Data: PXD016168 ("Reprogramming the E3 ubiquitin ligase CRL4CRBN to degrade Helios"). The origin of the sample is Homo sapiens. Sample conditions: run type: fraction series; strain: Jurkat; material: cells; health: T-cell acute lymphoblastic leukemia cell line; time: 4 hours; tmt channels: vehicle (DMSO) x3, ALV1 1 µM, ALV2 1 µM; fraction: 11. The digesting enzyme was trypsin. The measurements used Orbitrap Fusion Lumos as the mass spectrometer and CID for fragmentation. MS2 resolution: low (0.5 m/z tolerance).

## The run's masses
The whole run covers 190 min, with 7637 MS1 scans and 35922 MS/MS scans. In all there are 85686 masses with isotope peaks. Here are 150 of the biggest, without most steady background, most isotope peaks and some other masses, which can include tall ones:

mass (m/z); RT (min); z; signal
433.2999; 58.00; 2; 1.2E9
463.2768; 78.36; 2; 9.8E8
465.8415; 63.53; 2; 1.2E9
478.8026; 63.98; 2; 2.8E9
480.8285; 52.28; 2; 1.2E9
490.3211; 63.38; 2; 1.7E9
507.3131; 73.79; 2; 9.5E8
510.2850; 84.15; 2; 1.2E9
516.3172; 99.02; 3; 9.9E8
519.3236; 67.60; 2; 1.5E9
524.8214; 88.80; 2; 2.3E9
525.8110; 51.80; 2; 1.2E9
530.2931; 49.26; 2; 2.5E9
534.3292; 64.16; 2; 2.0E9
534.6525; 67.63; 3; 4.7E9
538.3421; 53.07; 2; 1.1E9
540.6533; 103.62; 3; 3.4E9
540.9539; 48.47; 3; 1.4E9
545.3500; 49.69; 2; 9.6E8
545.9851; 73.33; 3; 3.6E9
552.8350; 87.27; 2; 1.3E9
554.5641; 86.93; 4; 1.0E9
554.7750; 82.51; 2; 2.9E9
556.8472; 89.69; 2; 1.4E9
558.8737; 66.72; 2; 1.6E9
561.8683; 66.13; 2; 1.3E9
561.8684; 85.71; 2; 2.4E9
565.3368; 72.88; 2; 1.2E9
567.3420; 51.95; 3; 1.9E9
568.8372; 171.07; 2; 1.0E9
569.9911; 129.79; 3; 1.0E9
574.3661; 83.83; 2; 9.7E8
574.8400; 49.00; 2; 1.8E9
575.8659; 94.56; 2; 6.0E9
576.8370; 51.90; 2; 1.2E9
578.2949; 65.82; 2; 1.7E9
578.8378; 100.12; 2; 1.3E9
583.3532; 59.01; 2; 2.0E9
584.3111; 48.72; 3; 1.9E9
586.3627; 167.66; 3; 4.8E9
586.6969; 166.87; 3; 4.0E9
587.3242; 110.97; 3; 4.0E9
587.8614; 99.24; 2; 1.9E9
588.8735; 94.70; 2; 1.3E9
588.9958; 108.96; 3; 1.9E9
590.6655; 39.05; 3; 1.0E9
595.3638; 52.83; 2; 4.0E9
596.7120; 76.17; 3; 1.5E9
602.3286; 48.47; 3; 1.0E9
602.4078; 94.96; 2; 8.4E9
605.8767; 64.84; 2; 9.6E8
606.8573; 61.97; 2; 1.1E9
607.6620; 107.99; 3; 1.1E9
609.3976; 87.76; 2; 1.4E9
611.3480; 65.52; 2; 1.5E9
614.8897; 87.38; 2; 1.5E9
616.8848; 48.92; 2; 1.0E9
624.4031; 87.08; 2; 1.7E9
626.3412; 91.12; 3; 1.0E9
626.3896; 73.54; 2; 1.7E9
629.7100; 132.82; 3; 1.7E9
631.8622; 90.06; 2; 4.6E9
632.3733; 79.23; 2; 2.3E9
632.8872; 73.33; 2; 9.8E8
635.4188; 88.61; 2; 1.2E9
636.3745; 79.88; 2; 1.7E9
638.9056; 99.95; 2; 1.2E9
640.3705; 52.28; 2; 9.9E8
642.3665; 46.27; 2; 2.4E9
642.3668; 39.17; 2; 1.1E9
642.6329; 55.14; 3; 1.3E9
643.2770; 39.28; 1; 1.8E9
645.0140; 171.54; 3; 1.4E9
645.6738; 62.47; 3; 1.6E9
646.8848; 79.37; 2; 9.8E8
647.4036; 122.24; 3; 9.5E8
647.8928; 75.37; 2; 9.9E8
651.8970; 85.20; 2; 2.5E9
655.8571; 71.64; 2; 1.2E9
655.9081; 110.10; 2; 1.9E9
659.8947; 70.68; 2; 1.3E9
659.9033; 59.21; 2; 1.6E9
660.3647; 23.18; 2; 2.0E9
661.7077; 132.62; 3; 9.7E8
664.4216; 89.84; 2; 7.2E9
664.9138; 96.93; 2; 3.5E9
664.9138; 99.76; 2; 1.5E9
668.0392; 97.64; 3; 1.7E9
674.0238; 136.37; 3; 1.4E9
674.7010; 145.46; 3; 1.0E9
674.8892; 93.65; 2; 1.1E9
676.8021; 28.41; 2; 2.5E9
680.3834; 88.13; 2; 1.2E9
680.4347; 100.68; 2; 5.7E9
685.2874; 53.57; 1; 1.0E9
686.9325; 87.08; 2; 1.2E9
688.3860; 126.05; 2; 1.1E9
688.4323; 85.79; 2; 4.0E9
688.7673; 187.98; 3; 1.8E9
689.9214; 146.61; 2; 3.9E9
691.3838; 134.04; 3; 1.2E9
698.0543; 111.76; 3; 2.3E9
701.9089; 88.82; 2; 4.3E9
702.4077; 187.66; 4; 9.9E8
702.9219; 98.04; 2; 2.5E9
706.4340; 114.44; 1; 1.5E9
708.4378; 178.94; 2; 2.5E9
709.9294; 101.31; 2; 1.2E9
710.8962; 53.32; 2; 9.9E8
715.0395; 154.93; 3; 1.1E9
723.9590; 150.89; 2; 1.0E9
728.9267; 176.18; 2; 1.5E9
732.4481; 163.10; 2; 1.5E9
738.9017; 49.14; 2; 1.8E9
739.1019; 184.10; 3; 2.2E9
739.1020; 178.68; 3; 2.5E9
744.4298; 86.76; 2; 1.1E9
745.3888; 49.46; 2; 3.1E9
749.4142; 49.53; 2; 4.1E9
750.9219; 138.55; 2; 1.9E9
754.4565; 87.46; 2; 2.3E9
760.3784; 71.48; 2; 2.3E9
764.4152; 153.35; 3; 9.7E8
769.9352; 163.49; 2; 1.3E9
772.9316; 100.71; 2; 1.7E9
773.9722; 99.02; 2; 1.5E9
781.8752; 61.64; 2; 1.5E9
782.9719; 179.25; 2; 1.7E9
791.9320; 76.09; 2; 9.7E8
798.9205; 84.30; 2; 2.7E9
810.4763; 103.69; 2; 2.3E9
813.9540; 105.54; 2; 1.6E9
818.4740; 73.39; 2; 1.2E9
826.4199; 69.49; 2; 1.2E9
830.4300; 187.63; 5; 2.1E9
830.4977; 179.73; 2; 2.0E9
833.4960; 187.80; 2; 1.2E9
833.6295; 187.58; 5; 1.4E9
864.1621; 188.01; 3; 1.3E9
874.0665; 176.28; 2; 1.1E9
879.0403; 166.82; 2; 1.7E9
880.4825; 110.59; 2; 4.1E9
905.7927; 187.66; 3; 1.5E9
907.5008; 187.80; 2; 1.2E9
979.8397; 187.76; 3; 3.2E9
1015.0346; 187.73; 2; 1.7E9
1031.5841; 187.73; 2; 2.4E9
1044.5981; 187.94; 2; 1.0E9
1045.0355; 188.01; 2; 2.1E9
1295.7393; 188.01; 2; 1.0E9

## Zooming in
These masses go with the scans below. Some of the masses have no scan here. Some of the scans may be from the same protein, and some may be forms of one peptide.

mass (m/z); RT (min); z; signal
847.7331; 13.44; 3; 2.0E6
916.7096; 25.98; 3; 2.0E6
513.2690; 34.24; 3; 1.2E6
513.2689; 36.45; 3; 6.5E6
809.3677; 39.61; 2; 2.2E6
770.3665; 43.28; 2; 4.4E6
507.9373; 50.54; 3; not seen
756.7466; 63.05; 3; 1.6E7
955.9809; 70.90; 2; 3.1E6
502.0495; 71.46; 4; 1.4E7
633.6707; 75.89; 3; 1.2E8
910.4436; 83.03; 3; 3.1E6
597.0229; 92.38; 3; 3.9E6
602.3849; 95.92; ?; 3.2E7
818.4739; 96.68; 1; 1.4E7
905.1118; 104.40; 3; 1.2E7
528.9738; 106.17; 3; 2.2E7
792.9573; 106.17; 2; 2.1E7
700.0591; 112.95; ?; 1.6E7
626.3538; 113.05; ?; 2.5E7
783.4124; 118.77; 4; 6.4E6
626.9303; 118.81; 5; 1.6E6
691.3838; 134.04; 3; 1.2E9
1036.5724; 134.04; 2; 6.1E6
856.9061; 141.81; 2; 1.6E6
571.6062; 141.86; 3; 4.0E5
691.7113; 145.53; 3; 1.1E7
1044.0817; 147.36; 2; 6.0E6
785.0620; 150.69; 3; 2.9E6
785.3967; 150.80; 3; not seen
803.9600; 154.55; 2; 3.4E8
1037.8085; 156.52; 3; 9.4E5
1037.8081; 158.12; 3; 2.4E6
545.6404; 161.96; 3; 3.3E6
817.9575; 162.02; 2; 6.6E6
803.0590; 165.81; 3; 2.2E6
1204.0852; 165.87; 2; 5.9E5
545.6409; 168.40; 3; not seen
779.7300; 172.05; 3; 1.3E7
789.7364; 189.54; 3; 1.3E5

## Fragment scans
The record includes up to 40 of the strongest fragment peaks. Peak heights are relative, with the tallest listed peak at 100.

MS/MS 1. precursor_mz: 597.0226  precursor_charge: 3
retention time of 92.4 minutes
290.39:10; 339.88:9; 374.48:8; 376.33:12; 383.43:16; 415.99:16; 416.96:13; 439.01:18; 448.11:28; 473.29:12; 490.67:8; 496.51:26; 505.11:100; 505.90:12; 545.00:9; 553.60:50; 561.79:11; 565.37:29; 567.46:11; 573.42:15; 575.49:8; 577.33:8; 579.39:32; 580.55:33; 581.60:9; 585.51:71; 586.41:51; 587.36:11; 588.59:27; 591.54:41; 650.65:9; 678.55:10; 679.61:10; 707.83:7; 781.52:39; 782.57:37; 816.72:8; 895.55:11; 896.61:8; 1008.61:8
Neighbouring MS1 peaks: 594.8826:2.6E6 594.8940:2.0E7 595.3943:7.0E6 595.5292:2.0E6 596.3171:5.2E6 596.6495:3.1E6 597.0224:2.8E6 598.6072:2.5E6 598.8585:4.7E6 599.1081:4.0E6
Possible sequences:
1. (tmt)-VLHVSENPVPLTVR: secure
Source protein: Leucine-rich repeat-containing protein 47 (LRRC47, Q8N1G4)
Fragment assignments: {"b7(2+)": 505.11, "y5": 585.51, "b8(2+)": 553.60, "y7": 781.52, "b3": 579.39, "b6(2+) or y8(2+)": 448.11, "b5(2+)": 383.43, "y8": 895.55, "y5-H2O": 567.46, "b3(2+)": 290.39, "b4": 678.55, "b4(2+)": 339.88, "y8 13C": 896.61, "b7": 1008.61, "b11(2+)": 707.83}

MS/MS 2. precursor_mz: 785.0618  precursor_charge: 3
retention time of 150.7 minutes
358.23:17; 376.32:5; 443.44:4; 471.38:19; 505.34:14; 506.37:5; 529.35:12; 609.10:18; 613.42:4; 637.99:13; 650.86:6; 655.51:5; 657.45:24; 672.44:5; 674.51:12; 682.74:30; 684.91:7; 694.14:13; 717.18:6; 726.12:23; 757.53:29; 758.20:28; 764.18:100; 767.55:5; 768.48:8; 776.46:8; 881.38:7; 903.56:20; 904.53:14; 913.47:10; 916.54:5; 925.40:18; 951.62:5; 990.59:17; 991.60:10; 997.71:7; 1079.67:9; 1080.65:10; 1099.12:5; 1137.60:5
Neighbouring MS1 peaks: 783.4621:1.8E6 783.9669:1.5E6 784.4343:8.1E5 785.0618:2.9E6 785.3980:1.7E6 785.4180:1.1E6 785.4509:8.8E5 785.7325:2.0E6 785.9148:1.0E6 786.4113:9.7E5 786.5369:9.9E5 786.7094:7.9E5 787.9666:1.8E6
Possible sequences:
1. (tmt)-LADFGFAQHM(ox)SPWDEK(tmt): secure
Source protein: Serine/threonine-protein kinase ULK3 (ULK3, Q6PHR2)
Fragment assignments: {"b10(2+)": 682.74, "b11(2+)": 726.12, "y5": 903.56, "b9(2+) or y13(3+)": 609.10, "b14(2+)": 925.40, "y6": 990.59, "y5 13C": 904.53, "y2": 505.34, "y8(2+)": 637.99, "b3": 529.35, "y6 13C": 991.60, "b8": 1079.67, "y1": 376.32, "y7": 1137.60, "b7": 951.62, "y2 13C": 506.37}

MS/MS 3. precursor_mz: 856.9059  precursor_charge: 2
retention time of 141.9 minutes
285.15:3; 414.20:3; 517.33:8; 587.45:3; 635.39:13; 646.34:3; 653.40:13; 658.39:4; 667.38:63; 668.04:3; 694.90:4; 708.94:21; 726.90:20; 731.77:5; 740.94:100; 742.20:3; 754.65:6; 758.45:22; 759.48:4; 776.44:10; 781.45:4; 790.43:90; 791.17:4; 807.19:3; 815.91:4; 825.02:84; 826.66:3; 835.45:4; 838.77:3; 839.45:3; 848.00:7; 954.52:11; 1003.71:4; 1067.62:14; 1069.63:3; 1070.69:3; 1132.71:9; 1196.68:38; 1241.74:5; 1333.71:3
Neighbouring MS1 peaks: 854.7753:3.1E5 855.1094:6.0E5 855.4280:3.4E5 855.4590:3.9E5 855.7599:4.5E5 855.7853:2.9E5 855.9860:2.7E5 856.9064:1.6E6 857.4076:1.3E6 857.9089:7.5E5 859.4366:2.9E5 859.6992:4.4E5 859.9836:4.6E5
Possible sequences:
1. (tmt)-EFTM(ox)AEIEHFVD: secure
Source protein: Glycine--tRNA ligase (GARS1, P41250)
Fragment assignments: {"b10(2+)": 740.94, "b11(2+)": 790.43, "b9(2+)": 667.38, "b8": 1196.68, "b7": 1067.62, "b6": 954.52, "y4": 517.33, "precursor-H2O(2+)": 848.00, "y5": 646.34, "b9": 1333.71}

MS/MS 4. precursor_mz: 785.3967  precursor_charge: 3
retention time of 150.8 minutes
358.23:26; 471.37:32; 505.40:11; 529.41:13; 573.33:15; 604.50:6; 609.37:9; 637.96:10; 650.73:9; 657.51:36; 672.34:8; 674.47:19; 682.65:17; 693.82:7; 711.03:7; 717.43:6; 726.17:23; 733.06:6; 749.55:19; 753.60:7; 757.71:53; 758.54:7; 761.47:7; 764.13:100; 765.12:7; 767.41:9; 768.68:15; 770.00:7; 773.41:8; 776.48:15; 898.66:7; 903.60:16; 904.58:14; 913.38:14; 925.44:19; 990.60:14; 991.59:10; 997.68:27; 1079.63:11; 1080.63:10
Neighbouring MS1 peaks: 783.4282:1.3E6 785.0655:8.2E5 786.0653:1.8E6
Possible sequences:
1. (tmt)-LADFGFAQHM(ox)SPWDEK(tmt) isolated at M+1: uncertain
Source protein: Serine/threonine-protein kinase ULK3 (ULK3, Q6PHR2), if the peptide is right
Fragment assignments: {"b11(2+)": 726.17, "b10(2+)": 682.65, "y5": 903.60, "y6": 990.60, "y13(2+)": 913.38, "b3": 529.41, "b8": 1079.63, "y2": 505.40, "y8(2+)": 637.96, "y6 13C": 991.59, "b8 13C": 1080.63}

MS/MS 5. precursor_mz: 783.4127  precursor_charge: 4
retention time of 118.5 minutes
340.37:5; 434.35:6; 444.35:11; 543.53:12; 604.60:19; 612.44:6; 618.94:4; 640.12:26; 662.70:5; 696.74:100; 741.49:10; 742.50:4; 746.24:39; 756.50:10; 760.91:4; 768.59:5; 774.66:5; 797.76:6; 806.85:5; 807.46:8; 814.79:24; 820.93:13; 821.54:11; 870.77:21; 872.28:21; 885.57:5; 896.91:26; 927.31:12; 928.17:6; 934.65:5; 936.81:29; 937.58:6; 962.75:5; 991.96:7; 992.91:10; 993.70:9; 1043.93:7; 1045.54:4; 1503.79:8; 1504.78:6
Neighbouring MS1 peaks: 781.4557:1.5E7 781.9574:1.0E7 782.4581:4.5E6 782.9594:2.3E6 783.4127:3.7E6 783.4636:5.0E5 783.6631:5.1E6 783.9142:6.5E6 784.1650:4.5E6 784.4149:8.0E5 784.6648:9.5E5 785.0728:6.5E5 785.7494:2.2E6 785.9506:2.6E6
Possible sequences:
1. (tmt)-TLPAESGC(cam)TIEDHVIAGNVEEFRK(tmt): secure
Source protein: Cysteine protease ATG4C (ATG4C, Q96DT6)
Fragment assignments: {"y11(2+)": 746.24, "y14(2+)": 936.81, "y9(2+)": 640.12, "y22(3+)": 896.91, "y12(2+)": 814.79, "b14(2+)": 870.77, "y13(2+)": 872.28, "y8(2+)": 604.60, "b13(2+)": 820.93, "b15(2+)": 927.31, "y12(3+)": 543.53, "b2": 444.35, "b5": 741.49, "y15(2+)": 992.91, "b12": 1503.79, "y16(2+)": 1043.93, "y19(3+)": 797.76, "b4": 612.44, "b12 13C": 1504.78, "b7": 885.57, "b16(2+)": 962.75, "y3(2+)": 340.37, "y18(3+)": 768.59, "b8": 1045.54, "b5 13C": 742.50}

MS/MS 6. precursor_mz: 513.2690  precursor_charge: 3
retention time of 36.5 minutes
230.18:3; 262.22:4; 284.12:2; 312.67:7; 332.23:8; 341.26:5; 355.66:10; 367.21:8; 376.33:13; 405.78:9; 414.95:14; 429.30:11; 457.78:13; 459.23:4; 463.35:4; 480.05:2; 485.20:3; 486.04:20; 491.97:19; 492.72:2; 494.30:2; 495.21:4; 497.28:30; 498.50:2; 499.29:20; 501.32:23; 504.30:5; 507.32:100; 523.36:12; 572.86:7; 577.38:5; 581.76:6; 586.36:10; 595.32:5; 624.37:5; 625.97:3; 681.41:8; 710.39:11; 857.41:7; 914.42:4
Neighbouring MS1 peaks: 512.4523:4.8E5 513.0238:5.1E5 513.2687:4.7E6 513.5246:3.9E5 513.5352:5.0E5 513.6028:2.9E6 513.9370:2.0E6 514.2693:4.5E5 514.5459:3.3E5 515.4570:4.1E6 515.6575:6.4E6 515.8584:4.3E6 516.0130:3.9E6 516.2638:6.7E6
Possible sequences:
1. (tmt)-HPMDFGTM(ox)K(tmt): secure
Source protein: Bromodomain-containing protein 9 (BRD9, Q9H8M2)
Fragment assignments: {"precursor-H2O(3+)": 507.32, "b7-H2O(2+)": 499.29, "y5(2+)": 414.95, "y1": 376.33, "b6(2+)": 457.78, "y2": 523.36, "b5(2+)": 429.30, "b4": 710.39, "b4(2+)": 355.66, "y8(2+)": 586.36, "y5-H2O(2+)": 405.78, "y4-H2O(2+)": 332.23, "y4": 681.41, "b1": 367.21, "y3(2+)": 312.67, "b5": 857.41, "b8-H2O(2+)": 572.86, "b8(2+)": 581.76, "y4(2+)": 341.26, "y3": 624.37, "b3": 595.32, "b6": 914.42, "y6-H2O(2+)": 463.35, "y2(2+)": 262.22}

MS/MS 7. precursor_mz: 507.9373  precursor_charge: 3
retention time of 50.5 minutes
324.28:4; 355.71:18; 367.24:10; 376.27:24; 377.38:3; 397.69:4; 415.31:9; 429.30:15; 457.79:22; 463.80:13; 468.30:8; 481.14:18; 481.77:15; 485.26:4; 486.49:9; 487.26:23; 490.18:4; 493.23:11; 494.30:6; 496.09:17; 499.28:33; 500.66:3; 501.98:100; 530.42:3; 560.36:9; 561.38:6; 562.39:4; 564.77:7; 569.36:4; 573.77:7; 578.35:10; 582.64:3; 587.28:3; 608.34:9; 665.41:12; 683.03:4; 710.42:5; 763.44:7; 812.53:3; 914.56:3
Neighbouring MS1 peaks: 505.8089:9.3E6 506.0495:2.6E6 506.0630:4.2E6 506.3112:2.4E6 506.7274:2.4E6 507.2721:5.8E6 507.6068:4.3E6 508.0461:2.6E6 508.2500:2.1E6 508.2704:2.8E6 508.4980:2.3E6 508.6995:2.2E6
Compared with scan 6, this peptide measures about 16.00 Da lighter. The peaks in common include scan 6's b1, b4, b4(2+), b5(2+), b6, b6(2+) and y1. Shifted by that mass, divided by the ion's charge: that scan's b8(2+) to 573.77, y3 to 608.34, y4 to 665.41, y8(2+) to 578.35.
Possible sequences:
1. (tmt)-HPMDFGTMK(tmt): secure
Source protein: Bromodomain-containing protein 9 (BRD9, Q9H8M2)
Fragment assignments: {"precursor-H2O(3+)": 501.98, "b7-H2O(2+)": 499.28, "y1": 376.27, "b6(2+)": 457.79, "b4(2+)": 355.71, "b5(2+)": 429.30, "y4": 665.41, "y8(2+)": 578.35, "b1": 367.24, "y3": 608.34, "b8-H2O(2+)": 564.77, "b8(2+)": 573.77, "b4": 710.42, "y8-H2O(2+)": 569.36, "y5-H2O(2+)": 397.69, "y4-H2O(2+)": 324.28, "y1 13C": 377.38, "b6": 914.56, "y5": 812.53}

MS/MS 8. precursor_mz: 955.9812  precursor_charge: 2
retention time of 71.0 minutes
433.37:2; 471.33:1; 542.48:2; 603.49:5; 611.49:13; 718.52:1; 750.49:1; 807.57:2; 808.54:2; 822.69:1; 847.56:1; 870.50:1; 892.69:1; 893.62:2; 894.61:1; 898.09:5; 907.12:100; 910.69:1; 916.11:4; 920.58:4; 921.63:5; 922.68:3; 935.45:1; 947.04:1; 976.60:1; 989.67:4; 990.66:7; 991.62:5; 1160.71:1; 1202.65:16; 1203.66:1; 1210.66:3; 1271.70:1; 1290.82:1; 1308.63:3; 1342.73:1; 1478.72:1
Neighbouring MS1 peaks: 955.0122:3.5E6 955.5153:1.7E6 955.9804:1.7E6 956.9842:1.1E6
Possible sequences:
1. (tmt)-AGLAS(ph)PEEEDAVGK(tmt): secure
Source protein: Protein timeless homolog (TIMELESS, Q9UNS1)
Fragment assignments: {"precursor-H3PO4(2+)": 907.12, "y9": 1202.65, "b5-H3PO4": 611.49, "y4": 603.49, "b10": 1308.63, "b10-H3PO4": 1210.66, "y2": 433.37, "y6": 847.56, "b12": 1478.72, "y11-H3PO4": 1342.73, "y10-H3PO4": 1271.70, "y9 13C": 1203.66, "y5": 718.52}

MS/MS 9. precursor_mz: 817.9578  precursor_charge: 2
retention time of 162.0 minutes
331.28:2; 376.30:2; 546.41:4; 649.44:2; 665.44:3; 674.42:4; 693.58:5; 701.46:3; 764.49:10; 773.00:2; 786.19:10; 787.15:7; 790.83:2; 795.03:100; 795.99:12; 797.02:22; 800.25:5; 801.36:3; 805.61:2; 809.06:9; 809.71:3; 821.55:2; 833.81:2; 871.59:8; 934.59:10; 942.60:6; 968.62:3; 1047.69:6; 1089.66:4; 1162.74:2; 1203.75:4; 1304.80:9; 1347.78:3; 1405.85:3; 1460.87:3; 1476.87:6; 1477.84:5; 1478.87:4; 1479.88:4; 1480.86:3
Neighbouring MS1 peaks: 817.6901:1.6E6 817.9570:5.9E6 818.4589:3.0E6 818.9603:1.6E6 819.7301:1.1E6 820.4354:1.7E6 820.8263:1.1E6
Possible sequences:
1. (tmt)-TTNFAGILS(fo)QGLR: probable
Source protein: Poly [ADP-ribose] polymerase 1 (PARP1, P09874)
Fragment assignments: {"b7": 934.59, "b5": 764.49, "precursor-H2O(2+)": 809.06, "y12": 1304.80, "y8": 871.59, "y9": 942.60, "b8": 1047.69, "b4": 693.58, "y10": 1089.66, "y11": 1203.75, "b3": 546.41, "b12": 1460.87, "b11": 1347.78, "a4": 665.44, "y6": 701.46, "b6": 821.55, "b1": 331.28, "b9": 1162.74}

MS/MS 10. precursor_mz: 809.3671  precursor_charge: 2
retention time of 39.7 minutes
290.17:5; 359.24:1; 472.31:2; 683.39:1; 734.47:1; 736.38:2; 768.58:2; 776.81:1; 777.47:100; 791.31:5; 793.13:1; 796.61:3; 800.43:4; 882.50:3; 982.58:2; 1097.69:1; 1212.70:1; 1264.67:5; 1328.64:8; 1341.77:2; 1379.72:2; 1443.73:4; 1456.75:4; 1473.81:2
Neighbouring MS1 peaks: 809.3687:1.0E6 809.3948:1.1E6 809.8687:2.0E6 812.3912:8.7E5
Possible sequences:
1. (tmt)-EM(ox)TEGYGSLDDR: probable
Source protein: Protein timeless homolog (TIMELESS, Q9UNS1)
Fragment assignments: {"b10": 1328.64, "y2": 290.17, "b11": 1443.73, "precursor-H2O(2+)": 800.43, "y8": 882.50, "b4": 736.38, "b1": 359.24}

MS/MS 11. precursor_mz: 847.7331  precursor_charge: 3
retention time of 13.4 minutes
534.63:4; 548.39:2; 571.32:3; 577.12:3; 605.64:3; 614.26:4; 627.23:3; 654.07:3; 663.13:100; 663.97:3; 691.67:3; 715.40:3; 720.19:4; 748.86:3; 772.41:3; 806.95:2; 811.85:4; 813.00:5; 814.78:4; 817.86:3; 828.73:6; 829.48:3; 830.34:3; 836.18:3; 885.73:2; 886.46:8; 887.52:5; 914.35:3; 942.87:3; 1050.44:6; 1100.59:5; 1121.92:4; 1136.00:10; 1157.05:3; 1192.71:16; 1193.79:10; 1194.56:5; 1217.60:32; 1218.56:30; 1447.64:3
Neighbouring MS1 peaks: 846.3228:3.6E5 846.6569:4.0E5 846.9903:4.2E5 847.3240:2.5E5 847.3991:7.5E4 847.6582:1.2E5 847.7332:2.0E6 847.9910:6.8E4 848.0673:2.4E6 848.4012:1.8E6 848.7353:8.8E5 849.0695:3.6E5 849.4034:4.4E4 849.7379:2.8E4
Possible sequences:
1. (tmt)-GRPPSGGSGLGGDGGGC(cam)GGGGSGGGGAPR: secure
Source protein: Methyl-CpG-binding domain protein 2 (MBD2, Q9UBB5)
Fragment assignments: {"b13(2+)": 663.13, "y16": 1217.60, "y16 13C": 1218.56, "b12-NH3": 1192.71, "b27(2+)": 1136.00, "b12-NH3 13C": 1193.79, "y12": 886.46, "b17(2+)": 828.73, "y12 13C": 887.52, "b15(2+)": 720.19, "y10": 772.41, "y11": 829.48, "y9": 715.40, "y7": 571.32, "b11(2+)": 577.12, "b14(2+)": 691.67, "b19(2+)": 885.73, "b10(2+)": 548.39}

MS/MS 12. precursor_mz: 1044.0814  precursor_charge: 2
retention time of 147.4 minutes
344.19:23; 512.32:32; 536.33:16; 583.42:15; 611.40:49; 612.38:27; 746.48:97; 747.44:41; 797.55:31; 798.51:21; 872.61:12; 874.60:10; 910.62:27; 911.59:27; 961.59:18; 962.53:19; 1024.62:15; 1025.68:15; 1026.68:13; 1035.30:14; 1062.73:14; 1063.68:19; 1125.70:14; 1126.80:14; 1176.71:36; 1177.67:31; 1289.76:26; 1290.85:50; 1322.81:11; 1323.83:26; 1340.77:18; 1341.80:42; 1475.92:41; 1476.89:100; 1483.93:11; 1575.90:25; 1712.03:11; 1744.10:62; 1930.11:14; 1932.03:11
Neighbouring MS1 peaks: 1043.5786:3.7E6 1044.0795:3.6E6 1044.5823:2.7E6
Possible sequences:
1. (tmt)-NPAVWLNTSQPLC(cam)K(tmt) isolated at M+1: secure
Source protein: Methyl-CpG-binding domain protein 2 (MBD2, Q9UBB5)
Fragment assignments: {"y4": 746.48, "b4": 611.40, "y4 13C": 747.44, "y10": 1475.92, "y8": 1176.71, "b3": 512.32, "b5": 797.55, "y8 13C": 1177.67, "b6": 910.62, "y9": 1289.76, "b10-NH3": 1323.83, "b1": 344.19, "y6": 961.59, "b10": 1340.77, "y2": 536.33, "b7": 1024.62, "a4": 583.42, "b8": 1125.70, "y7": 1062.73, "b10-H2O": 1322.81, "y5": 874.60}

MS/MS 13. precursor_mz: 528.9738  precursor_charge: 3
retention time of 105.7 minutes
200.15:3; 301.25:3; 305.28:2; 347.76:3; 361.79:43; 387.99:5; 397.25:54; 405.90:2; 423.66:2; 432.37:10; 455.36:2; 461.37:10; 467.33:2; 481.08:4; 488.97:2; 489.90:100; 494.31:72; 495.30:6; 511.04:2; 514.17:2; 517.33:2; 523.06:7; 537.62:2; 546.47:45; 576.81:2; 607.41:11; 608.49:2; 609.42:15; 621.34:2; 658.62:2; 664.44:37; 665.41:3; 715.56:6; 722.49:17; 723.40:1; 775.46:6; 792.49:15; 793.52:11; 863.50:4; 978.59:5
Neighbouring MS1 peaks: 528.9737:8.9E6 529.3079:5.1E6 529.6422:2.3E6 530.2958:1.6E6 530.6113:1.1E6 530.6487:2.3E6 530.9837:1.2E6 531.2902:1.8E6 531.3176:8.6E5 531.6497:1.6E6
Possible sequences:
1. (tmt)-APGPGLAQGLPQLH: secure
Source protein: Leucine-rich repeat-containing protein 47 (LRRC47, Q8N1G4)
Fragment assignments: {"b9(2+)": 489.90, "y4": 494.31, "y3": 397.25, "b10(2+)": 546.47, "b6(2+)": 361.79, "y6": 664.44, "b6": 722.49, "y7": 792.49, "b5": 609.42, "y5": 607.41, "y8(2+)": 432.37, "b8(2+)": 461.37, "precursor-H2O(3+)": 523.06, "y4 13C": 495.30, "b13(2+)": 715.56, "b9": 978.59, "y8": 863.50, "y6 13C": 665.41, "b1": 301.25, "b3": 455.36, "b5(2+)": 305.28, "y10(2+)": 517.33, "y5 13C": 608.49, "b6 13C": 723.40}

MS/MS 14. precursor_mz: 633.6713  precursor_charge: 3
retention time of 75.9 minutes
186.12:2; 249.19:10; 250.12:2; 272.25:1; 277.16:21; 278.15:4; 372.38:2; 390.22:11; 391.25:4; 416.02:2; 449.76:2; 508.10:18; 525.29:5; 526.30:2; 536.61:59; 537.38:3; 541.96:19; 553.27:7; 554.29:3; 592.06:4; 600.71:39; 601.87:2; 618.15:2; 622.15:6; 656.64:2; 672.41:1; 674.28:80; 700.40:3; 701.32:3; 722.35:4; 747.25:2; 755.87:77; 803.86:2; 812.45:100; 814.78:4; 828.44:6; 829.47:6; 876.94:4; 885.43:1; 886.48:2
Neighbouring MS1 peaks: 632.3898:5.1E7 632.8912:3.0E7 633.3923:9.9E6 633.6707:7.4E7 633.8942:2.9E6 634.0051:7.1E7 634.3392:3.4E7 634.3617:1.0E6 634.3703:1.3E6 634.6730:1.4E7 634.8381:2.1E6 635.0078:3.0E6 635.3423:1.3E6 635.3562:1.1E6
Possible sequences:
1. FELYFQGPSSNK(tmt)PR: secure
Source protein: DNA replication licensing factor MCM7 (MCM7, P33993)
Fragment assignments: {"y10(2+)": 674.28, "y11(2+)": 755.87, "y8(2+)": 536.61, "y9(2+)": 600.71, "b2": 277.16, "y12(3+)": 541.96, "y7(2+)": 508.10, "b3": 390.22, "a2": 249.19, "b4": 553.27, "b6": 828.44, "a4": 525.29, "b5": 700.40, "b4 13C": 554.29, "y5(2+)": 416.02, "b7": 885.43, "y2": 272.25}

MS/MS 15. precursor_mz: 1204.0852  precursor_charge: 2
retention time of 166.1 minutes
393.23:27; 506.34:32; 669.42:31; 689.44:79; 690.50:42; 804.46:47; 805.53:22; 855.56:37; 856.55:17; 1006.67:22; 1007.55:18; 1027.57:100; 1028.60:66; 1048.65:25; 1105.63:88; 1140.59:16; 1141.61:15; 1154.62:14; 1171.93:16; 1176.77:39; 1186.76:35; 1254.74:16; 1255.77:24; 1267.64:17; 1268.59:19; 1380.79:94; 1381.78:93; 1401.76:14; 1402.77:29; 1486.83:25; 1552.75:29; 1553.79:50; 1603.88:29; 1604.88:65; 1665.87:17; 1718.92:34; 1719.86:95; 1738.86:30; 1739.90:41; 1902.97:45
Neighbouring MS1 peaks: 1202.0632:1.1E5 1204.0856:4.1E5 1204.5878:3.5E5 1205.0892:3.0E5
Possible sequences:
1. (tmt)-YLYGEGDLNFSDDSGISGLR: secure
Source protein: TGF-beta-activated kinase 1 and MAP3K7-binding protein 2 (TAB2, Q9NYJ8)
Fragment assignments: {"b7": 1027.57, "y13": 1380.79, "y13 13C": 1381.78, "y7": 689.44, "b7 13C": 1028.60, "y8": 804.46, "y7 13C": 690.50, "b5": 855.56, "b13": 1718.92, "b2": 506.34, "b3": 669.42, "y17": 1738.86, "b12": 1603.88, "y15": 1552.75, "b1": 393.23, "y10": 1006.67, "y8 13C": 805.53, "y10 13C": 1007.55, "b5 13C": 856.55, "y12": 1267.64, "b9": 1254.74, "b8": 1140.59, "b10": 1401.76}

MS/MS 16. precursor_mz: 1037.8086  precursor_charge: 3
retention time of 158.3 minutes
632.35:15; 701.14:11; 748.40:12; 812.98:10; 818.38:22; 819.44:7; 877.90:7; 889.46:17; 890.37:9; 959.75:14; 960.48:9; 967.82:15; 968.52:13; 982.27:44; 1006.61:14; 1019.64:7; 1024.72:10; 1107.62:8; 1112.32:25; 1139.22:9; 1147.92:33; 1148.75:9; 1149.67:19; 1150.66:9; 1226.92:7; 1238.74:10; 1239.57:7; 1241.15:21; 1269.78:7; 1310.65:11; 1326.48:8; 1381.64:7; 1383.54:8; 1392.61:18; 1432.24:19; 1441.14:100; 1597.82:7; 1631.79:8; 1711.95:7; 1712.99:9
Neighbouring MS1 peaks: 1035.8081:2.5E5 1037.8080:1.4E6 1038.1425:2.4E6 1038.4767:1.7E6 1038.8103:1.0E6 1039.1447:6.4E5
Possible sequences:
1. (tmt)-VSC(cam)GDEFTIAATDDNHIFAWGN(deam)GGNGR: uncertain
2. (tmt)-VSC(cam)GDEFTIAATDDNHIFAWGNGGN(deam)GR: outside chance
Source protein: Serine/threonine-protein kinase Nek9 (NEK9, Q8TD19)
Fragment assignments (first sequence): {"b16(2+)": 982.27, "b19(2+)": 1147.92, "b18(2+)": 1112.32, "y8": 818.38, "y11": 1149.67, "y9": 889.46, "y7": 632.35, "b7-H2O": 1006.61, "b5": 748.40, "y13(2+)": 701.14, "b9": 1238.74, "y9 13C": 890.37, "b14 13C": 1712.99, "y11 13C": 1150.66, "b8-H2O": 1107.62, "b22(2+)": 1326.48, "y8 13C": 819.44, "b14": 1711.95, "b9 13C": 1239.57, "y10-NH3": 1019.64}

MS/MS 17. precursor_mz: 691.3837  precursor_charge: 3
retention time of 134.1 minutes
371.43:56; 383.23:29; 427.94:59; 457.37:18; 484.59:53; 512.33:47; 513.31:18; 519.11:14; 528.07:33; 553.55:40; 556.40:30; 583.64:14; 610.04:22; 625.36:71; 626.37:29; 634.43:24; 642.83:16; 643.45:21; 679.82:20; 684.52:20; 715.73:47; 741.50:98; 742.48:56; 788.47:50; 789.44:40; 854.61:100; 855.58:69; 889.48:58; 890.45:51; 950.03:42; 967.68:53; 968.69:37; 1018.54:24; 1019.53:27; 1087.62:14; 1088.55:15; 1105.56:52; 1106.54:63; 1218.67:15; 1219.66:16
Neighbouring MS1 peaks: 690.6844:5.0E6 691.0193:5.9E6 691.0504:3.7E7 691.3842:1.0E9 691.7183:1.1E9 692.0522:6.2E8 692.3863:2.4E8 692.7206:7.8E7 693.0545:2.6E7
Possible sequences:
1. (tmt)-QVVQGLLSETYLEAHR: secure
Source protein: DNA replication licensing factor MCM7 (MCM7, P33993)
Fragment assignments: {"b6": 854.61, "b5": 741.50, "y5": 625.36, "b6 13C": 855.58, "y7": 889.48, "b5 13C": 742.48, "b7": 967.68, "y9": 1105.56, "y6": 788.47, "y4": 512.33, "y9(2+)": 553.55, "b7 13C": 968.69, "b8(2+)": 528.07, "b3": 556.40, "y5 13C": 626.37, "y3": 383.23, "y8": 1018.54, "y10(2+)": 610.04, "b4": 684.52, "y4 13C": 513.31, "b2": 457.37, "b10(2+)": 642.83, "y9-NH3": 1088.55, "y10": 1218.67, "b9-H2O(2+)": 583.64, "b8-H2O(2+)": 519.11}

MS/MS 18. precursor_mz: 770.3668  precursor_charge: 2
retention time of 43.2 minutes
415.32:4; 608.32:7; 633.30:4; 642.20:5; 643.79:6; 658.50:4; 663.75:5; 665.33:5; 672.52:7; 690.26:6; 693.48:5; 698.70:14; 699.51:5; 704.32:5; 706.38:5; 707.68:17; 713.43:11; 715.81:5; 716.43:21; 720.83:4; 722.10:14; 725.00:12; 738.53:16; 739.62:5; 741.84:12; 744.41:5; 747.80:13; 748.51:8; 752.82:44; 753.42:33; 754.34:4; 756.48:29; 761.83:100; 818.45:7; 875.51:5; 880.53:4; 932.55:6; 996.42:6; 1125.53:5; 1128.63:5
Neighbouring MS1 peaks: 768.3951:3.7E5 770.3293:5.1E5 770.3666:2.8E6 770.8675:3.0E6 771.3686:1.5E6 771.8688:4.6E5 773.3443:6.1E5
Possible sequences: no reliable match

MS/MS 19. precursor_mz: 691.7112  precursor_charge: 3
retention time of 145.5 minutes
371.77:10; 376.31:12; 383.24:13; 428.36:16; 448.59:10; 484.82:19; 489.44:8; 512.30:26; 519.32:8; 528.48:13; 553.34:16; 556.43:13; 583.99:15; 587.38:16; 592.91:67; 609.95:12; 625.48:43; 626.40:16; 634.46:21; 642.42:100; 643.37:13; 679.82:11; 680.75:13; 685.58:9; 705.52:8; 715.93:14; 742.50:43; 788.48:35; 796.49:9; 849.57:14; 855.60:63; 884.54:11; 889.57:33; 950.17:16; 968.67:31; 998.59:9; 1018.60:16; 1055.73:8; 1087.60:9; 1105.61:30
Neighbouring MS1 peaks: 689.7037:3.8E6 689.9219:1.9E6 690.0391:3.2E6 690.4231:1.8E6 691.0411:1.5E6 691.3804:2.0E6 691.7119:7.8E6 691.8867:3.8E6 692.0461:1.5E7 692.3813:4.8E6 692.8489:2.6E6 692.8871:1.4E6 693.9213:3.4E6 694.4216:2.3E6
Against scan 17, the neutral mass is about 0.98 Da heavier. The peaks in common include that scan's y4, y5, y6, y7, y8, y9, y9(2+) and y10(2+).
Possible sequences:
1. (tmt)-QVVQ(deam)GLLSETYLEAHR: probable
2. (tmt)-Q(deam)VVQGLLSETYLEAHR: outside chance
Source protein: DNA replication licensing factor MCM7 (MCM7, P33993)
Fragment assignments (first sequence): {"b9(2+)": 592.91, "b6": 855.60, "y5": 625.48, "b5": 742.50, "y6": 788.48, "y7": 889.57, "b7": 968.67, "y9": 1105.61, "y4": 512.30, "b10-H2O(2+)": 634.46, "b15(2+)": 950.17, "y8": 1018.60, "y5 13C": 626.40, "y9(2+)": 553.34, "b9-H2O(2+)": 583.99, "y15-H2O(2+)": 849.57, "b11-H2O(2+)": 715.93, "b3": 556.43, "a3 or b8(2+)": 528.48, "y3": 383.24, "y10(2+)": 609.95, "y9-H2O": 1087.60, "b4": 685.58, "b8": 1055.73}

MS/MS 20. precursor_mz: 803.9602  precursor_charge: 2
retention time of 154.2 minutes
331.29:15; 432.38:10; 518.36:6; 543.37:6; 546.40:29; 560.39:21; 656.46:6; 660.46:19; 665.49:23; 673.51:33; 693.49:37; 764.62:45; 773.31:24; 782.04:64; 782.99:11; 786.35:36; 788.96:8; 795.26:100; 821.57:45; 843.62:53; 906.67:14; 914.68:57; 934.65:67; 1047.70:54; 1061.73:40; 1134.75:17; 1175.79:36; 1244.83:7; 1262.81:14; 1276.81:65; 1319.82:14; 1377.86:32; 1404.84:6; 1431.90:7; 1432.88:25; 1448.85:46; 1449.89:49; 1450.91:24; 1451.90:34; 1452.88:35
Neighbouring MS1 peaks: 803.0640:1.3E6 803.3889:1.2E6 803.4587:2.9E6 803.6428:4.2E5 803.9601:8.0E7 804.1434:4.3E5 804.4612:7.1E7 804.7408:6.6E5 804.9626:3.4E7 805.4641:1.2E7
Against scan 9, this peptide measures about 28.00 Da lighter. Recurring here: that scan's b1, b3, b4, b5, b6, b7 and b8. Moved by the same mass: scan 9's b9 to 1134.75, b11 to 1319.82, b12 to 1432.88, y6 to 673.51, y8 to 843.62.
Possible sequences:
1. (tmt)-TTNFAGILSQGLR: secure
Source protein: Poly [ADP-ribose] polymerase 1 (PARP1, P09874)
Fragment assignments: {"precursor-H2O(2+)": 795.26, "b7": 934.65, "y12": 1276.81, "y9": 914.68, "b8": 1047.70, "y8": 843.62, "b6": 821.57, "b5": 764.62, "y10": 1061.73, "b4": 693.49, "y11": 1175.79, "y6": 673.51, "b3": 546.40, "b12": 1432.88, "a4": 665.49, "y5": 560.39, "b9": 1134.75, "b1": 331.29, "b11": 1319.82, "a7": 906.67, "b10": 1262.81, "b2": 432.38, "b10-H2O": 1244.83, "y5-NH3": 543.37, "a12": 1404.84, "y6-NH3": 656.46, "a3": 518.36}

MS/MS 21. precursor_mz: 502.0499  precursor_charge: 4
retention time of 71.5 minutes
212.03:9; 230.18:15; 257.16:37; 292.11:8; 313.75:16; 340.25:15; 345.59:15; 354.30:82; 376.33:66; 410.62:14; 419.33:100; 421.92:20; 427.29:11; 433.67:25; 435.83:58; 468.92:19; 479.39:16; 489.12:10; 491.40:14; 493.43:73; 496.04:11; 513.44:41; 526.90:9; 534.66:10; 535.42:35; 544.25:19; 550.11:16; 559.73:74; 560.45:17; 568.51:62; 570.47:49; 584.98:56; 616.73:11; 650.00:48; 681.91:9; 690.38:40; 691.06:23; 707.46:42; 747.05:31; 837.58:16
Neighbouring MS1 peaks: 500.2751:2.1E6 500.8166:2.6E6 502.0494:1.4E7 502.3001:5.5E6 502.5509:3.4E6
Possible sequences:
1. (tmt)-LLNHYQAVPNLHK(tmt): secure
Source protein: Exostosin-like 2 (EXTL2, Q9UBQ6)
Fragment assignments: {"y5(2+)": 419.33, "b4(2+)": 354.30, "y1": 376.33, "y8(2+)": 568.51, "b5(2+)": 435.83, "b8(2+)": 584.98, "b3": 570.47, "y9(2+)": 650.00, "b4": 707.46, "y2": 513.44, "b10(2+)": 690.38, "b7(2+)": 535.42, "b11(2+)": 747.05, "b12(3+)": 544.25, "y6(2+)": 468.92, "y10(3+)": 479.39, "y3(2+)": 313.75, "y5": 837.58}

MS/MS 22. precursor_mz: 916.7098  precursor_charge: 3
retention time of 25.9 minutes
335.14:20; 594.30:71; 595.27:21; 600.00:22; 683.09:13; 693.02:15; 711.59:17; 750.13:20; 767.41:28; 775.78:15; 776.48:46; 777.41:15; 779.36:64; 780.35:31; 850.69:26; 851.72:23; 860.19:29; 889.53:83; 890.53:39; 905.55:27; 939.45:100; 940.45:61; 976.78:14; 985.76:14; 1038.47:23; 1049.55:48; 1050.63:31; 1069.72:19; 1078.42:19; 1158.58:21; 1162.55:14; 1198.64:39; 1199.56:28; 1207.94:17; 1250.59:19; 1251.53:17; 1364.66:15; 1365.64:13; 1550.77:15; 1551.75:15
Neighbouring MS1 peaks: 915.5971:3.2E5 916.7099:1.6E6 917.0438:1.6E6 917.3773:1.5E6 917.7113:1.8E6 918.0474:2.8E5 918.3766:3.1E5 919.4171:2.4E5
Possible sequences:
1. (tmt)-ENSSEIC(cam)SNNGEC(cam)VC(cam)GQC(cam)VC(cam)R: secure
Source protein: Integrin beta-1 (ITGB1, P05556)
Fragment assignments: {"y7": 939.45, "b6": 889.53, "y4": 594.30, "y6": 779.36, "y7 13C": 940.45, "b7": 1049.55, "b5": 776.48, "y9 or b19-H2O(2+)": 1198.64, "b6 13C": 890.53, "b7 13C": 1050.63, "y6 13C": 780.35, "b14(2+)": 905.55, "y14(2+)": 850.69, "y8": 1038.47, "y9(2+)": 600.00, "y4 13C": 595.27, "y12(2+)": 750.13, "y2": 335.14, "b17(2+)": 1078.42, "b9": 1250.59, "b11(2+)": 711.59, "b9 13C": 1251.53, "b19(2+)": 1207.94, "b5 13C": 777.41, "b12 13C": 1551.75, "b12(2+)": 775.78, "b10": 1364.66, "b12": 1550.77, "y11(2+)": 693.02, "b15(2+)": 985.76, "b10(2+)": 683.09, "b10 13C": 1365.64}

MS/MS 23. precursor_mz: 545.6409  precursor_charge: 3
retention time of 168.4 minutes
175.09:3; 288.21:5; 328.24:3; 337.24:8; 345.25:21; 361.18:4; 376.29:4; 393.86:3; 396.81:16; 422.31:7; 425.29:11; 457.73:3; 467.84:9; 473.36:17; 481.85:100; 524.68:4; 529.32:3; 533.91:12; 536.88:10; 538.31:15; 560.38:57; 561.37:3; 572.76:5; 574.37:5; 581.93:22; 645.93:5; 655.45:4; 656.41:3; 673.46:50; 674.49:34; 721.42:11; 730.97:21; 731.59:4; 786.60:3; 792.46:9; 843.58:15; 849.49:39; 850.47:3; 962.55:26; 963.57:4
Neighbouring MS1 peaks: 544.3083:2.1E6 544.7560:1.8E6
Possible sequences:
1. (tmt)-T(fo)TNFAGILSQGLR: uncertain
2. (tmt)-TT(fo)NFAGILSQGLR: uncertain
Source protein: Poly [ADP-ribose] polymerase 1 (PARP1, P09874)
Fragment assignments (first sequence): {"b7(2+)": 481.85, "y5": 560.38, "y6": 673.46, "b6": 849.49, "b7": 962.55, "b9(2+)": 581.93, "b12(2+)": 730.97, "y3": 345.25, "y4": 473.36, "b5(2+)": 396.81, "b8(2+)": 538.31, "y8": 843.58, "b4": 721.42, "b6(2+)": 425.29, "b5": 792.46, "y6(2+)": 337.24, "y8(2+)": 422.31, "b10(2+)": 645.93, "b3": 574.37, "y2": 288.21, "y6-H2O": 655.45, "b7 13C": 963.57, "y5 13C": 561.37, "y7(2+)": 393.86, "b6 13C": 850.47, "b8-H2O(2+)": 529.32, "y1": 175.09, "y7": 786.60, "y9(2+)": 457.73}

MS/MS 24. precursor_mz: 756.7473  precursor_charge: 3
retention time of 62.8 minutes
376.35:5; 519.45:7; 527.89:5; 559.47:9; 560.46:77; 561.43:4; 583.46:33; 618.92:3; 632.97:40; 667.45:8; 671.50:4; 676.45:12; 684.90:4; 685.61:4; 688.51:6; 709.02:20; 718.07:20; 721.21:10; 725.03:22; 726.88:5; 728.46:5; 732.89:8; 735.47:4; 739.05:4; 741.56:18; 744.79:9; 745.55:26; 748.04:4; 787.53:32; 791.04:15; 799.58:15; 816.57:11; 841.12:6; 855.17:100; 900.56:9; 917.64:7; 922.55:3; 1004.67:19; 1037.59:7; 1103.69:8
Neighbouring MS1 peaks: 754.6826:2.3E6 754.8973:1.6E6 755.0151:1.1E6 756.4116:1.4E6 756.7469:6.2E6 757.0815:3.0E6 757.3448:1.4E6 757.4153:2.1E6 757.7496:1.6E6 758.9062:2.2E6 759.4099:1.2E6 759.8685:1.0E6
Possible sequences:
1. (tmt)-VDDLDIHQVSTAGQPSK(tmt): secure
Source protein: Bridge-like lipid transfer protein family member 3A (BLTP3A, Q6BDS2)
Fragment assignments: {"b14(2+)": 855.17, "y3": 560.46, "b9(2+)": 632.97, "b8(2+)": 583.46, "b5": 787.53, "y5": 745.55, "b11-H2O(2+)": 718.07, "y8": 1004.67, "y12(2+)": 741.56, "b13(2+)": 791.04, "y6": 816.57, "b3": 559.47, "b6": 900.56, "y9": 1103.69, "b10-H2O(2+)": 667.45, "y7": 917.64, "b7(2+)": 519.45, "b7": 1037.59, "y4": 688.51, "b11(2+)": 726.88, "y1": 376.35, "y5-NH3": 728.46, "y3 13C": 561.43, "y11(2+)": 684.90, "y4-NH3": 671.50}

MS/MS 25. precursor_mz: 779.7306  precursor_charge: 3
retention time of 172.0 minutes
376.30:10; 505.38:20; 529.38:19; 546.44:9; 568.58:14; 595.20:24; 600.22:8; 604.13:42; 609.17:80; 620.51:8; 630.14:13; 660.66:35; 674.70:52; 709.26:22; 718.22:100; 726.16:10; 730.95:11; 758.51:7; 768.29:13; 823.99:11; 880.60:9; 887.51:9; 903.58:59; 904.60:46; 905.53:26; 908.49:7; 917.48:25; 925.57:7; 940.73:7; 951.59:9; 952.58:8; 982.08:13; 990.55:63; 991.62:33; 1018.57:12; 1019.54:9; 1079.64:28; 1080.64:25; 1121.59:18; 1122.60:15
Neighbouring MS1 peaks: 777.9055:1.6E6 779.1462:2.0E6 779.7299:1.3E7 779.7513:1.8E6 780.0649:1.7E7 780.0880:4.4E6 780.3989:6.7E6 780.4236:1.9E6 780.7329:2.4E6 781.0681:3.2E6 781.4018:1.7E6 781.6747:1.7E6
Compared with scan 2, the neutral mass is about 15.99 Da lighter. Shared peaks include that scan's b3, b7, b8, y1, y2, y5 and y6. Moved by the same mass, divided by the ion's charge: scan 2's b10(2+) to 674.70, b11(2+) to 718.22, y7 to 1121.59, y8(2+) to 630.14.
Possible sequences:
1. (tmt)-LADFGFAQHMSPWDEK(tmt): secure
Source protein: Serine/threonine-protein kinase ULK3 (ULK3, Q6PHR2)
Fragment assignments: {"b11(2+)": 718.22, "b9(2+)": 609.17, "y6": 990.55, "y5": 903.58, "b10(2+)": 674.70, "y6 13C": 991.62, "b8": 1079.64, "y2": 505.38, "b3": 529.38, "y7": 1121.59, "y7 13C": 1122.60, "y8(2+)": 630.14, "y1": 376.30, "b7": 951.59, "b6": 880.60, "y3": 620.51}

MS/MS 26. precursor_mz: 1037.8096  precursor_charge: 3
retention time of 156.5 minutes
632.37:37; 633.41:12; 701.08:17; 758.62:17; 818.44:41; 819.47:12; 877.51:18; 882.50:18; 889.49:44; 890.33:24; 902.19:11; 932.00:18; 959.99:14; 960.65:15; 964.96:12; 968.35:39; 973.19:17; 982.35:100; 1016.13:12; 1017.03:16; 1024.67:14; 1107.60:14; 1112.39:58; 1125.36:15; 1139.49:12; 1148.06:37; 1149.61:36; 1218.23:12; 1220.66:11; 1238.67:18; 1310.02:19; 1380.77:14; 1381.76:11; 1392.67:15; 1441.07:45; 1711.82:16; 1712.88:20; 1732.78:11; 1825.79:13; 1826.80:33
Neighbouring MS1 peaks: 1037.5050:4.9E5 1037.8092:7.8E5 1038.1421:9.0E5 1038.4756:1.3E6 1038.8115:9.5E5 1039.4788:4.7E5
Possible sequences:
1. (tmt)-VSC(cam)GDEFTIAATDDNHIFAWGNGGN(deam)GR: favoured
2. (tmt)-VSC(cam)GDEFTIAATDDNHIFAWGN(deam)GGNGR: outside chance
Source protein: Serine/threonine-protein kinase Nek9 (NEK9, Q8TD19)
Fragment assignments (first sequence): {"b16(2+)": 982.35, "b18(2+)": 1112.39, "b25(2+)": 1441.07, "y9": 889.49, "y8": 818.44, "y7": 632.37, "y11": 1149.61, "y9 13C": 890.33, "b14 13C": 1712.88, "b6": 877.51, "b9": 1238.67, "b16-H2O(2+)": 973.19, "y13(2+)": 701.08, "y14(2+)": 758.62, "b14": 1711.82, "b7": 1024.67, "b8-H2O": 1107.60, "b11": 1380.77, "b15": 1825.79, "y8 13C": 819.47, "b11 13C": 1381.76, "y17(2+)": 902.19, "b9-H2O": 1220.66}

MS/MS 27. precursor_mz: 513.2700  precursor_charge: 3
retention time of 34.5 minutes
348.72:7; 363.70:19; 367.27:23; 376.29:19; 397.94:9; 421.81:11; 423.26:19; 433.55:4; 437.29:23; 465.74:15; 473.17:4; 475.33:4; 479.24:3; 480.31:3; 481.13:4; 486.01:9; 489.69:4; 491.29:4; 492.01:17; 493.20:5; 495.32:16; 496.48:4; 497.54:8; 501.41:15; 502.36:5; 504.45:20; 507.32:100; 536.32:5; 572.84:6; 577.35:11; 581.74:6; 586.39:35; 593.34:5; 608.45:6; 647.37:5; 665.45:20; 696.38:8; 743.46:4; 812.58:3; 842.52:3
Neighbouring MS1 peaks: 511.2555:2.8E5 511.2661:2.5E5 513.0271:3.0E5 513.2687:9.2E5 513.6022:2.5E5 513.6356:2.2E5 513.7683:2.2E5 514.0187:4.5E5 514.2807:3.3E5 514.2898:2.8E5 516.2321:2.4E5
The same precursor as scan 6, but 2 min earlier. A modification may sit on another residue here, which would move the fragments between the two sites. Shared peaks include scan 6's b1, b8(2+), y1 and y8(2+).
Possible sequences:
1. (tmt)-HPM(ox)DFGTMK(tmt): secure
Source protein: Bromodomain-containing protein 9 (BRD9, Q9H8M2)
Fragment assignments: {"y2": 507.32, "y8(2+)": 586.39, "b1": 367.27, "b5(2+)": 437.29, "y4": 665.45, "y1": 376.29, "b4(2+)": 363.70, "b6(2+)": 465.74, "y8-H2O(2+)": 577.35, "y5-H2O(2+)": 397.94, "y3": 608.45, "b8(2+)": 581.74, "y4-H2O": 647.37, "b3-H2O": 593.34, "y5": 812.58}

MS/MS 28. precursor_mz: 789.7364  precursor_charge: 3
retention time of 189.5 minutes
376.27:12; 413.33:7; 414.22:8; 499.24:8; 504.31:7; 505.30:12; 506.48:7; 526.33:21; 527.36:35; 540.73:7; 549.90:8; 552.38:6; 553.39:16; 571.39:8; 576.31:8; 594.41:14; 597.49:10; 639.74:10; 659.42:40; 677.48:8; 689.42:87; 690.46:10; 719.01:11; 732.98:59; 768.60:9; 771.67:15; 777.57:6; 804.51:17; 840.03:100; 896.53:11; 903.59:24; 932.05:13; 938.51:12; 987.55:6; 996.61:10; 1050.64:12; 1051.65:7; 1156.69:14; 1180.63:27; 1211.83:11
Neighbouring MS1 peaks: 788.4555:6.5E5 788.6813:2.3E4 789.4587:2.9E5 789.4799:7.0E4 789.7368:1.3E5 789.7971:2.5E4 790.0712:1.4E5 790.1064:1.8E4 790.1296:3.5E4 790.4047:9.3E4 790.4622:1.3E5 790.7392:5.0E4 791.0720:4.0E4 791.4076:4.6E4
Possible sequences:
1. (tmt)-EFTMAEIEHFVDPSEK(tmt): secure
Source protein: Glycine--tRNA ligase (GARS1, P41250)
Fragment assignments: {"b12(2+)": 840.03, "y4": 689.42, "b10(2+)": 732.98, "b8": 1180.63, "y6": 903.59, "y5": 804.51, "y8(2+)": 594.41, "b6": 938.51, "y7": 1050.64, "y2": 505.30, "y1": 376.27, "y4 13C": 690.46, "b15-H2O(2+)": 987.55}

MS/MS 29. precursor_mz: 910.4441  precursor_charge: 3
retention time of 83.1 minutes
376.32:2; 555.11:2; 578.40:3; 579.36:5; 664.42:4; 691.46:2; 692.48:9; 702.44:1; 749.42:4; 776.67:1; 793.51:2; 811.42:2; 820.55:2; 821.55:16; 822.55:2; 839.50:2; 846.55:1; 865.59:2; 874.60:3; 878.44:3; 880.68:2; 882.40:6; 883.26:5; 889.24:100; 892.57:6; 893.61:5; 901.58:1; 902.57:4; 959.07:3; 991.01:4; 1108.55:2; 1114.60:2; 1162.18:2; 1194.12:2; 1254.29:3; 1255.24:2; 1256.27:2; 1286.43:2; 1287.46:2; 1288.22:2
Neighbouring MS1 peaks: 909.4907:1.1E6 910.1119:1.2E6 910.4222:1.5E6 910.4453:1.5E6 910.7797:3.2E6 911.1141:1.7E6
Possible sequences:
1. (tmt)-LMC(cam)DNAM(ox)TYNRPDTVYYK(tmt): probable
Source protein: Bromodomain-containing protein 9 (BRD9, Q9H8M2)
Fragment assignments: {"y12-H2O(2+)": 889.24, "y9(2+)": 692.48, "y5": 902.57, "b4": 749.42, "y14(2+)": 991.01, "b9-H2O(2+)": 664.42}

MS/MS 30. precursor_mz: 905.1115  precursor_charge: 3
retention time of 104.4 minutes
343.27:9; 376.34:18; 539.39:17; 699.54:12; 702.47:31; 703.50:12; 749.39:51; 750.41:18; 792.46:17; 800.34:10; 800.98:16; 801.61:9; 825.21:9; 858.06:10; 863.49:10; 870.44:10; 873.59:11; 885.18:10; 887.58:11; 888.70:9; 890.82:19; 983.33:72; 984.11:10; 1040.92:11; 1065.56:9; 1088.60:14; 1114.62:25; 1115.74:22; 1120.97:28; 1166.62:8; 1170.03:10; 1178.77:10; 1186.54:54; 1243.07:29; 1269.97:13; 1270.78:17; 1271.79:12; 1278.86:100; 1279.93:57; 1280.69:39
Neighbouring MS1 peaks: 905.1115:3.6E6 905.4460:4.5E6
Possible sequences:
1. (tmt)-LMC(cam)DNAMTYNRPDTVYYK(tmt): secure
Source protein: Bromodomain-containing protein 9 (BRD9, Q9H8M2)
Fragment assignments: {"y14(2+)": 983.33, "y17(2+)": 1186.54, "b4": 749.39, "y3": 702.47, "y16(2+)": 1120.97, "y7": 1114.62, "y7 13C": 1115.74, "y12(2+)": 890.82, "y1": 376.34, "b4 13C": 750.41, "y8": 1270.78, "y2": 539.39, "y8 13C": 1271.79, "y3 13C": 703.50, "y15(2+)": 1040.92, "b11(2+)": 800.34, "b5": 863.49, "b1": 343.27, "b7": 1065.56, "y4": 801.61, "y11(2+)": 825.21, "b8": 1166.62}

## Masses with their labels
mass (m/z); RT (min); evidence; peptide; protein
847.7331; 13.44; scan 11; (tmt)-GRPPSGGSGLGGDGGGC(cam)GGGGSGGGGAPR; MBD2
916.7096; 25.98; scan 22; (tmt)-ENSSEIC(cam)SNNGEC(cam)VC(cam)GQC(cam)VC(cam)R; ITGB1
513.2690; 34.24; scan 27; (tmt)-HPM(ox)DFGTMK(tmt); BRD9
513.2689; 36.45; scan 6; (tmt)-HPMDFGTM(ox)K(tmt); BRD9
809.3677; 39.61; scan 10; (tmt)-EM(ox)TEGYGSLDDR; TIMELESS
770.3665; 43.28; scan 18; unassigned; -
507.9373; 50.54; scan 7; (tmt)-HPMDFGTMK(tmt); BRD9
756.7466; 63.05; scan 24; (tmt)-VDDLDIHQVSTAGQPSK(tmt); BLTP3A
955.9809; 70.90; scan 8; (tmt)-AGLAS(ph)PEEEDAVGK(tmt); TIMELESS
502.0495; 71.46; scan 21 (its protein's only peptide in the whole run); (tmt)-LLNHYQAVPNLHK(tmt); EXTL2 (rests on one peptide)
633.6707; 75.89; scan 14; FELYFQGPSSNK(tmt)PR; MCM7
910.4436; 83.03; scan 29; (tmt)-LMC(cam)DNAM(ox)TYNRPDTVYYK(tmt); BRD9
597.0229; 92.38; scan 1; (tmt)-VLHVSENPVPLTVR; LRRC47
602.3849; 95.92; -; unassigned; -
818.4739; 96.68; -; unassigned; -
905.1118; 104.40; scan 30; (tmt)-LMC(cam)DNAMTYNRPDTVYYK(tmt); BRD9
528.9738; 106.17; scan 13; (tmt)-APGPGLAQGLPQLH; LRRC47
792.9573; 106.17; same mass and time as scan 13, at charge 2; (tmt)-APGPGLAQGLPQLH; LRRC47
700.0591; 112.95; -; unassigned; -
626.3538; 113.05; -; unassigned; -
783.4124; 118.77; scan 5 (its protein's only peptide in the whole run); (tmt)-TLPAESGC(cam)TIEDHVIAGNVEEFRK(tmt); ATG4C (rests on one peptide)
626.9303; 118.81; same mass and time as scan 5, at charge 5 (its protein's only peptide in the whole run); (tmt)-TLPAESGC(cam)TIEDHVIAGNVEEFRK(tmt); ATG4C (rests on one peptide)
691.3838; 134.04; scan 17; (tmt)-QVVQGLLSETYLEAHR; MCM7
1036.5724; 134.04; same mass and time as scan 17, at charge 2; (tmt)-QVVQGLLSETYLEAHR; MCM7
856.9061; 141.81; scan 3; (tmt)-EFTM(ox)AEIEHFVD; GARS1
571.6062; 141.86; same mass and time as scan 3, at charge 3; (tmt)-EFTM(ox)AEIEHFVD; GARS1
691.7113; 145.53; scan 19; (tmt)-QVVQ(deam)GLLSETYLEAHR (site uncertain); MCM7
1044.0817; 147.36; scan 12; (tmt)-NPAVWLNTSQPLC(cam)K(tmt) isolated at M+1; MBD2
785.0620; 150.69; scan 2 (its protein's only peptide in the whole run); (tmt)-LADFGFAQHM(ox)SPWDEK(tmt); ULK3 (rests on one peptide)
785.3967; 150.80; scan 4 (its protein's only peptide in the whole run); (tmt)-LADFGFAQHM(ox)SPWDEK(tmt) isolated at M+1 (only a guess); ULK3, if the peptide is right (rests on one peptide)
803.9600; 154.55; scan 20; (tmt)-TTNFAGILSQGLR; PARP1
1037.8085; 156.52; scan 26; (tmt)-VSC(cam)GDEFTIAATDDNHIFAWGNGGN(deam)GR (site uncertain); NEK9
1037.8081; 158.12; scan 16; (tmt)-VSC(cam)GDEFTIAATDDNHIFAWGN(deam)GGNGR (site uncertain); NEK9
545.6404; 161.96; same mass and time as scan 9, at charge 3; (tmt)-TTNFAGILS(fo)QGLR; PARP1
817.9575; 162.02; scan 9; (tmt)-TTNFAGILS(fo)QGLR; PARP1
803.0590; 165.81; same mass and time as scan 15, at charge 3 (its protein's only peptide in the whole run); (tmt)-YLYGEGDLNFSDDSGISGLR; TAB2 (rests on one peptide)
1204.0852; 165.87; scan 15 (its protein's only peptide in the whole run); (tmt)-YLYGEGDLNFSDDSGISGLR; TAB2 (rests on one peptide)
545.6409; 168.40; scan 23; (tmt)-T(fo)TNFAGILSQGLR (site uncertain); PARP1
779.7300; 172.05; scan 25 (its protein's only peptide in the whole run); (tmt)-LADFGFAQHMSPWDEK(tmt); ULK3 (rests on one peptide)
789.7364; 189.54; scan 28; (tmt)-EFTMAEIEHFVDPSEK(tmt); GARS1

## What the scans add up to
- Scans 1 and 13: 2 peptides of Leucine-rich repeat-containing protein 47 (LRRC47, Q8N1G4). These scans cover residues 65-78 and 311-324 of its 583 residues.
- Scans 3 and 28: 2 peptides of Glycine--tRNA ligase (GARS1, P41250). These scans cover residues 345-360 of its 739 residues.
- Scans 6, 7, 27, 29 and 30: 2 peptides of Bromodomain-containing protein 9 (BRD9, Q9H8M2). These scans cover residues 179-187 and 207-224 of its 597 residues.
- Scans 8 and 10: 2 peptides of Protein timeless homolog (TIMELESS, Q9UNS1). These scans cover residues 802-813 and 1145-1158 of its 1208 residues.
- Scans 11 and 12: 2 peptides of Methyl-CpG-binding domain protein 2 (MBD2, Q9UBB5). These scans cover residues 95-123 and 347-360 of its 411 residues.
- Scans 14, 17 and 19: 2 peptides of DNA replication licensing factor MCM7 (MCM7, P33993). These scans cover residues 134-147 and 287-302 of its 719 residues.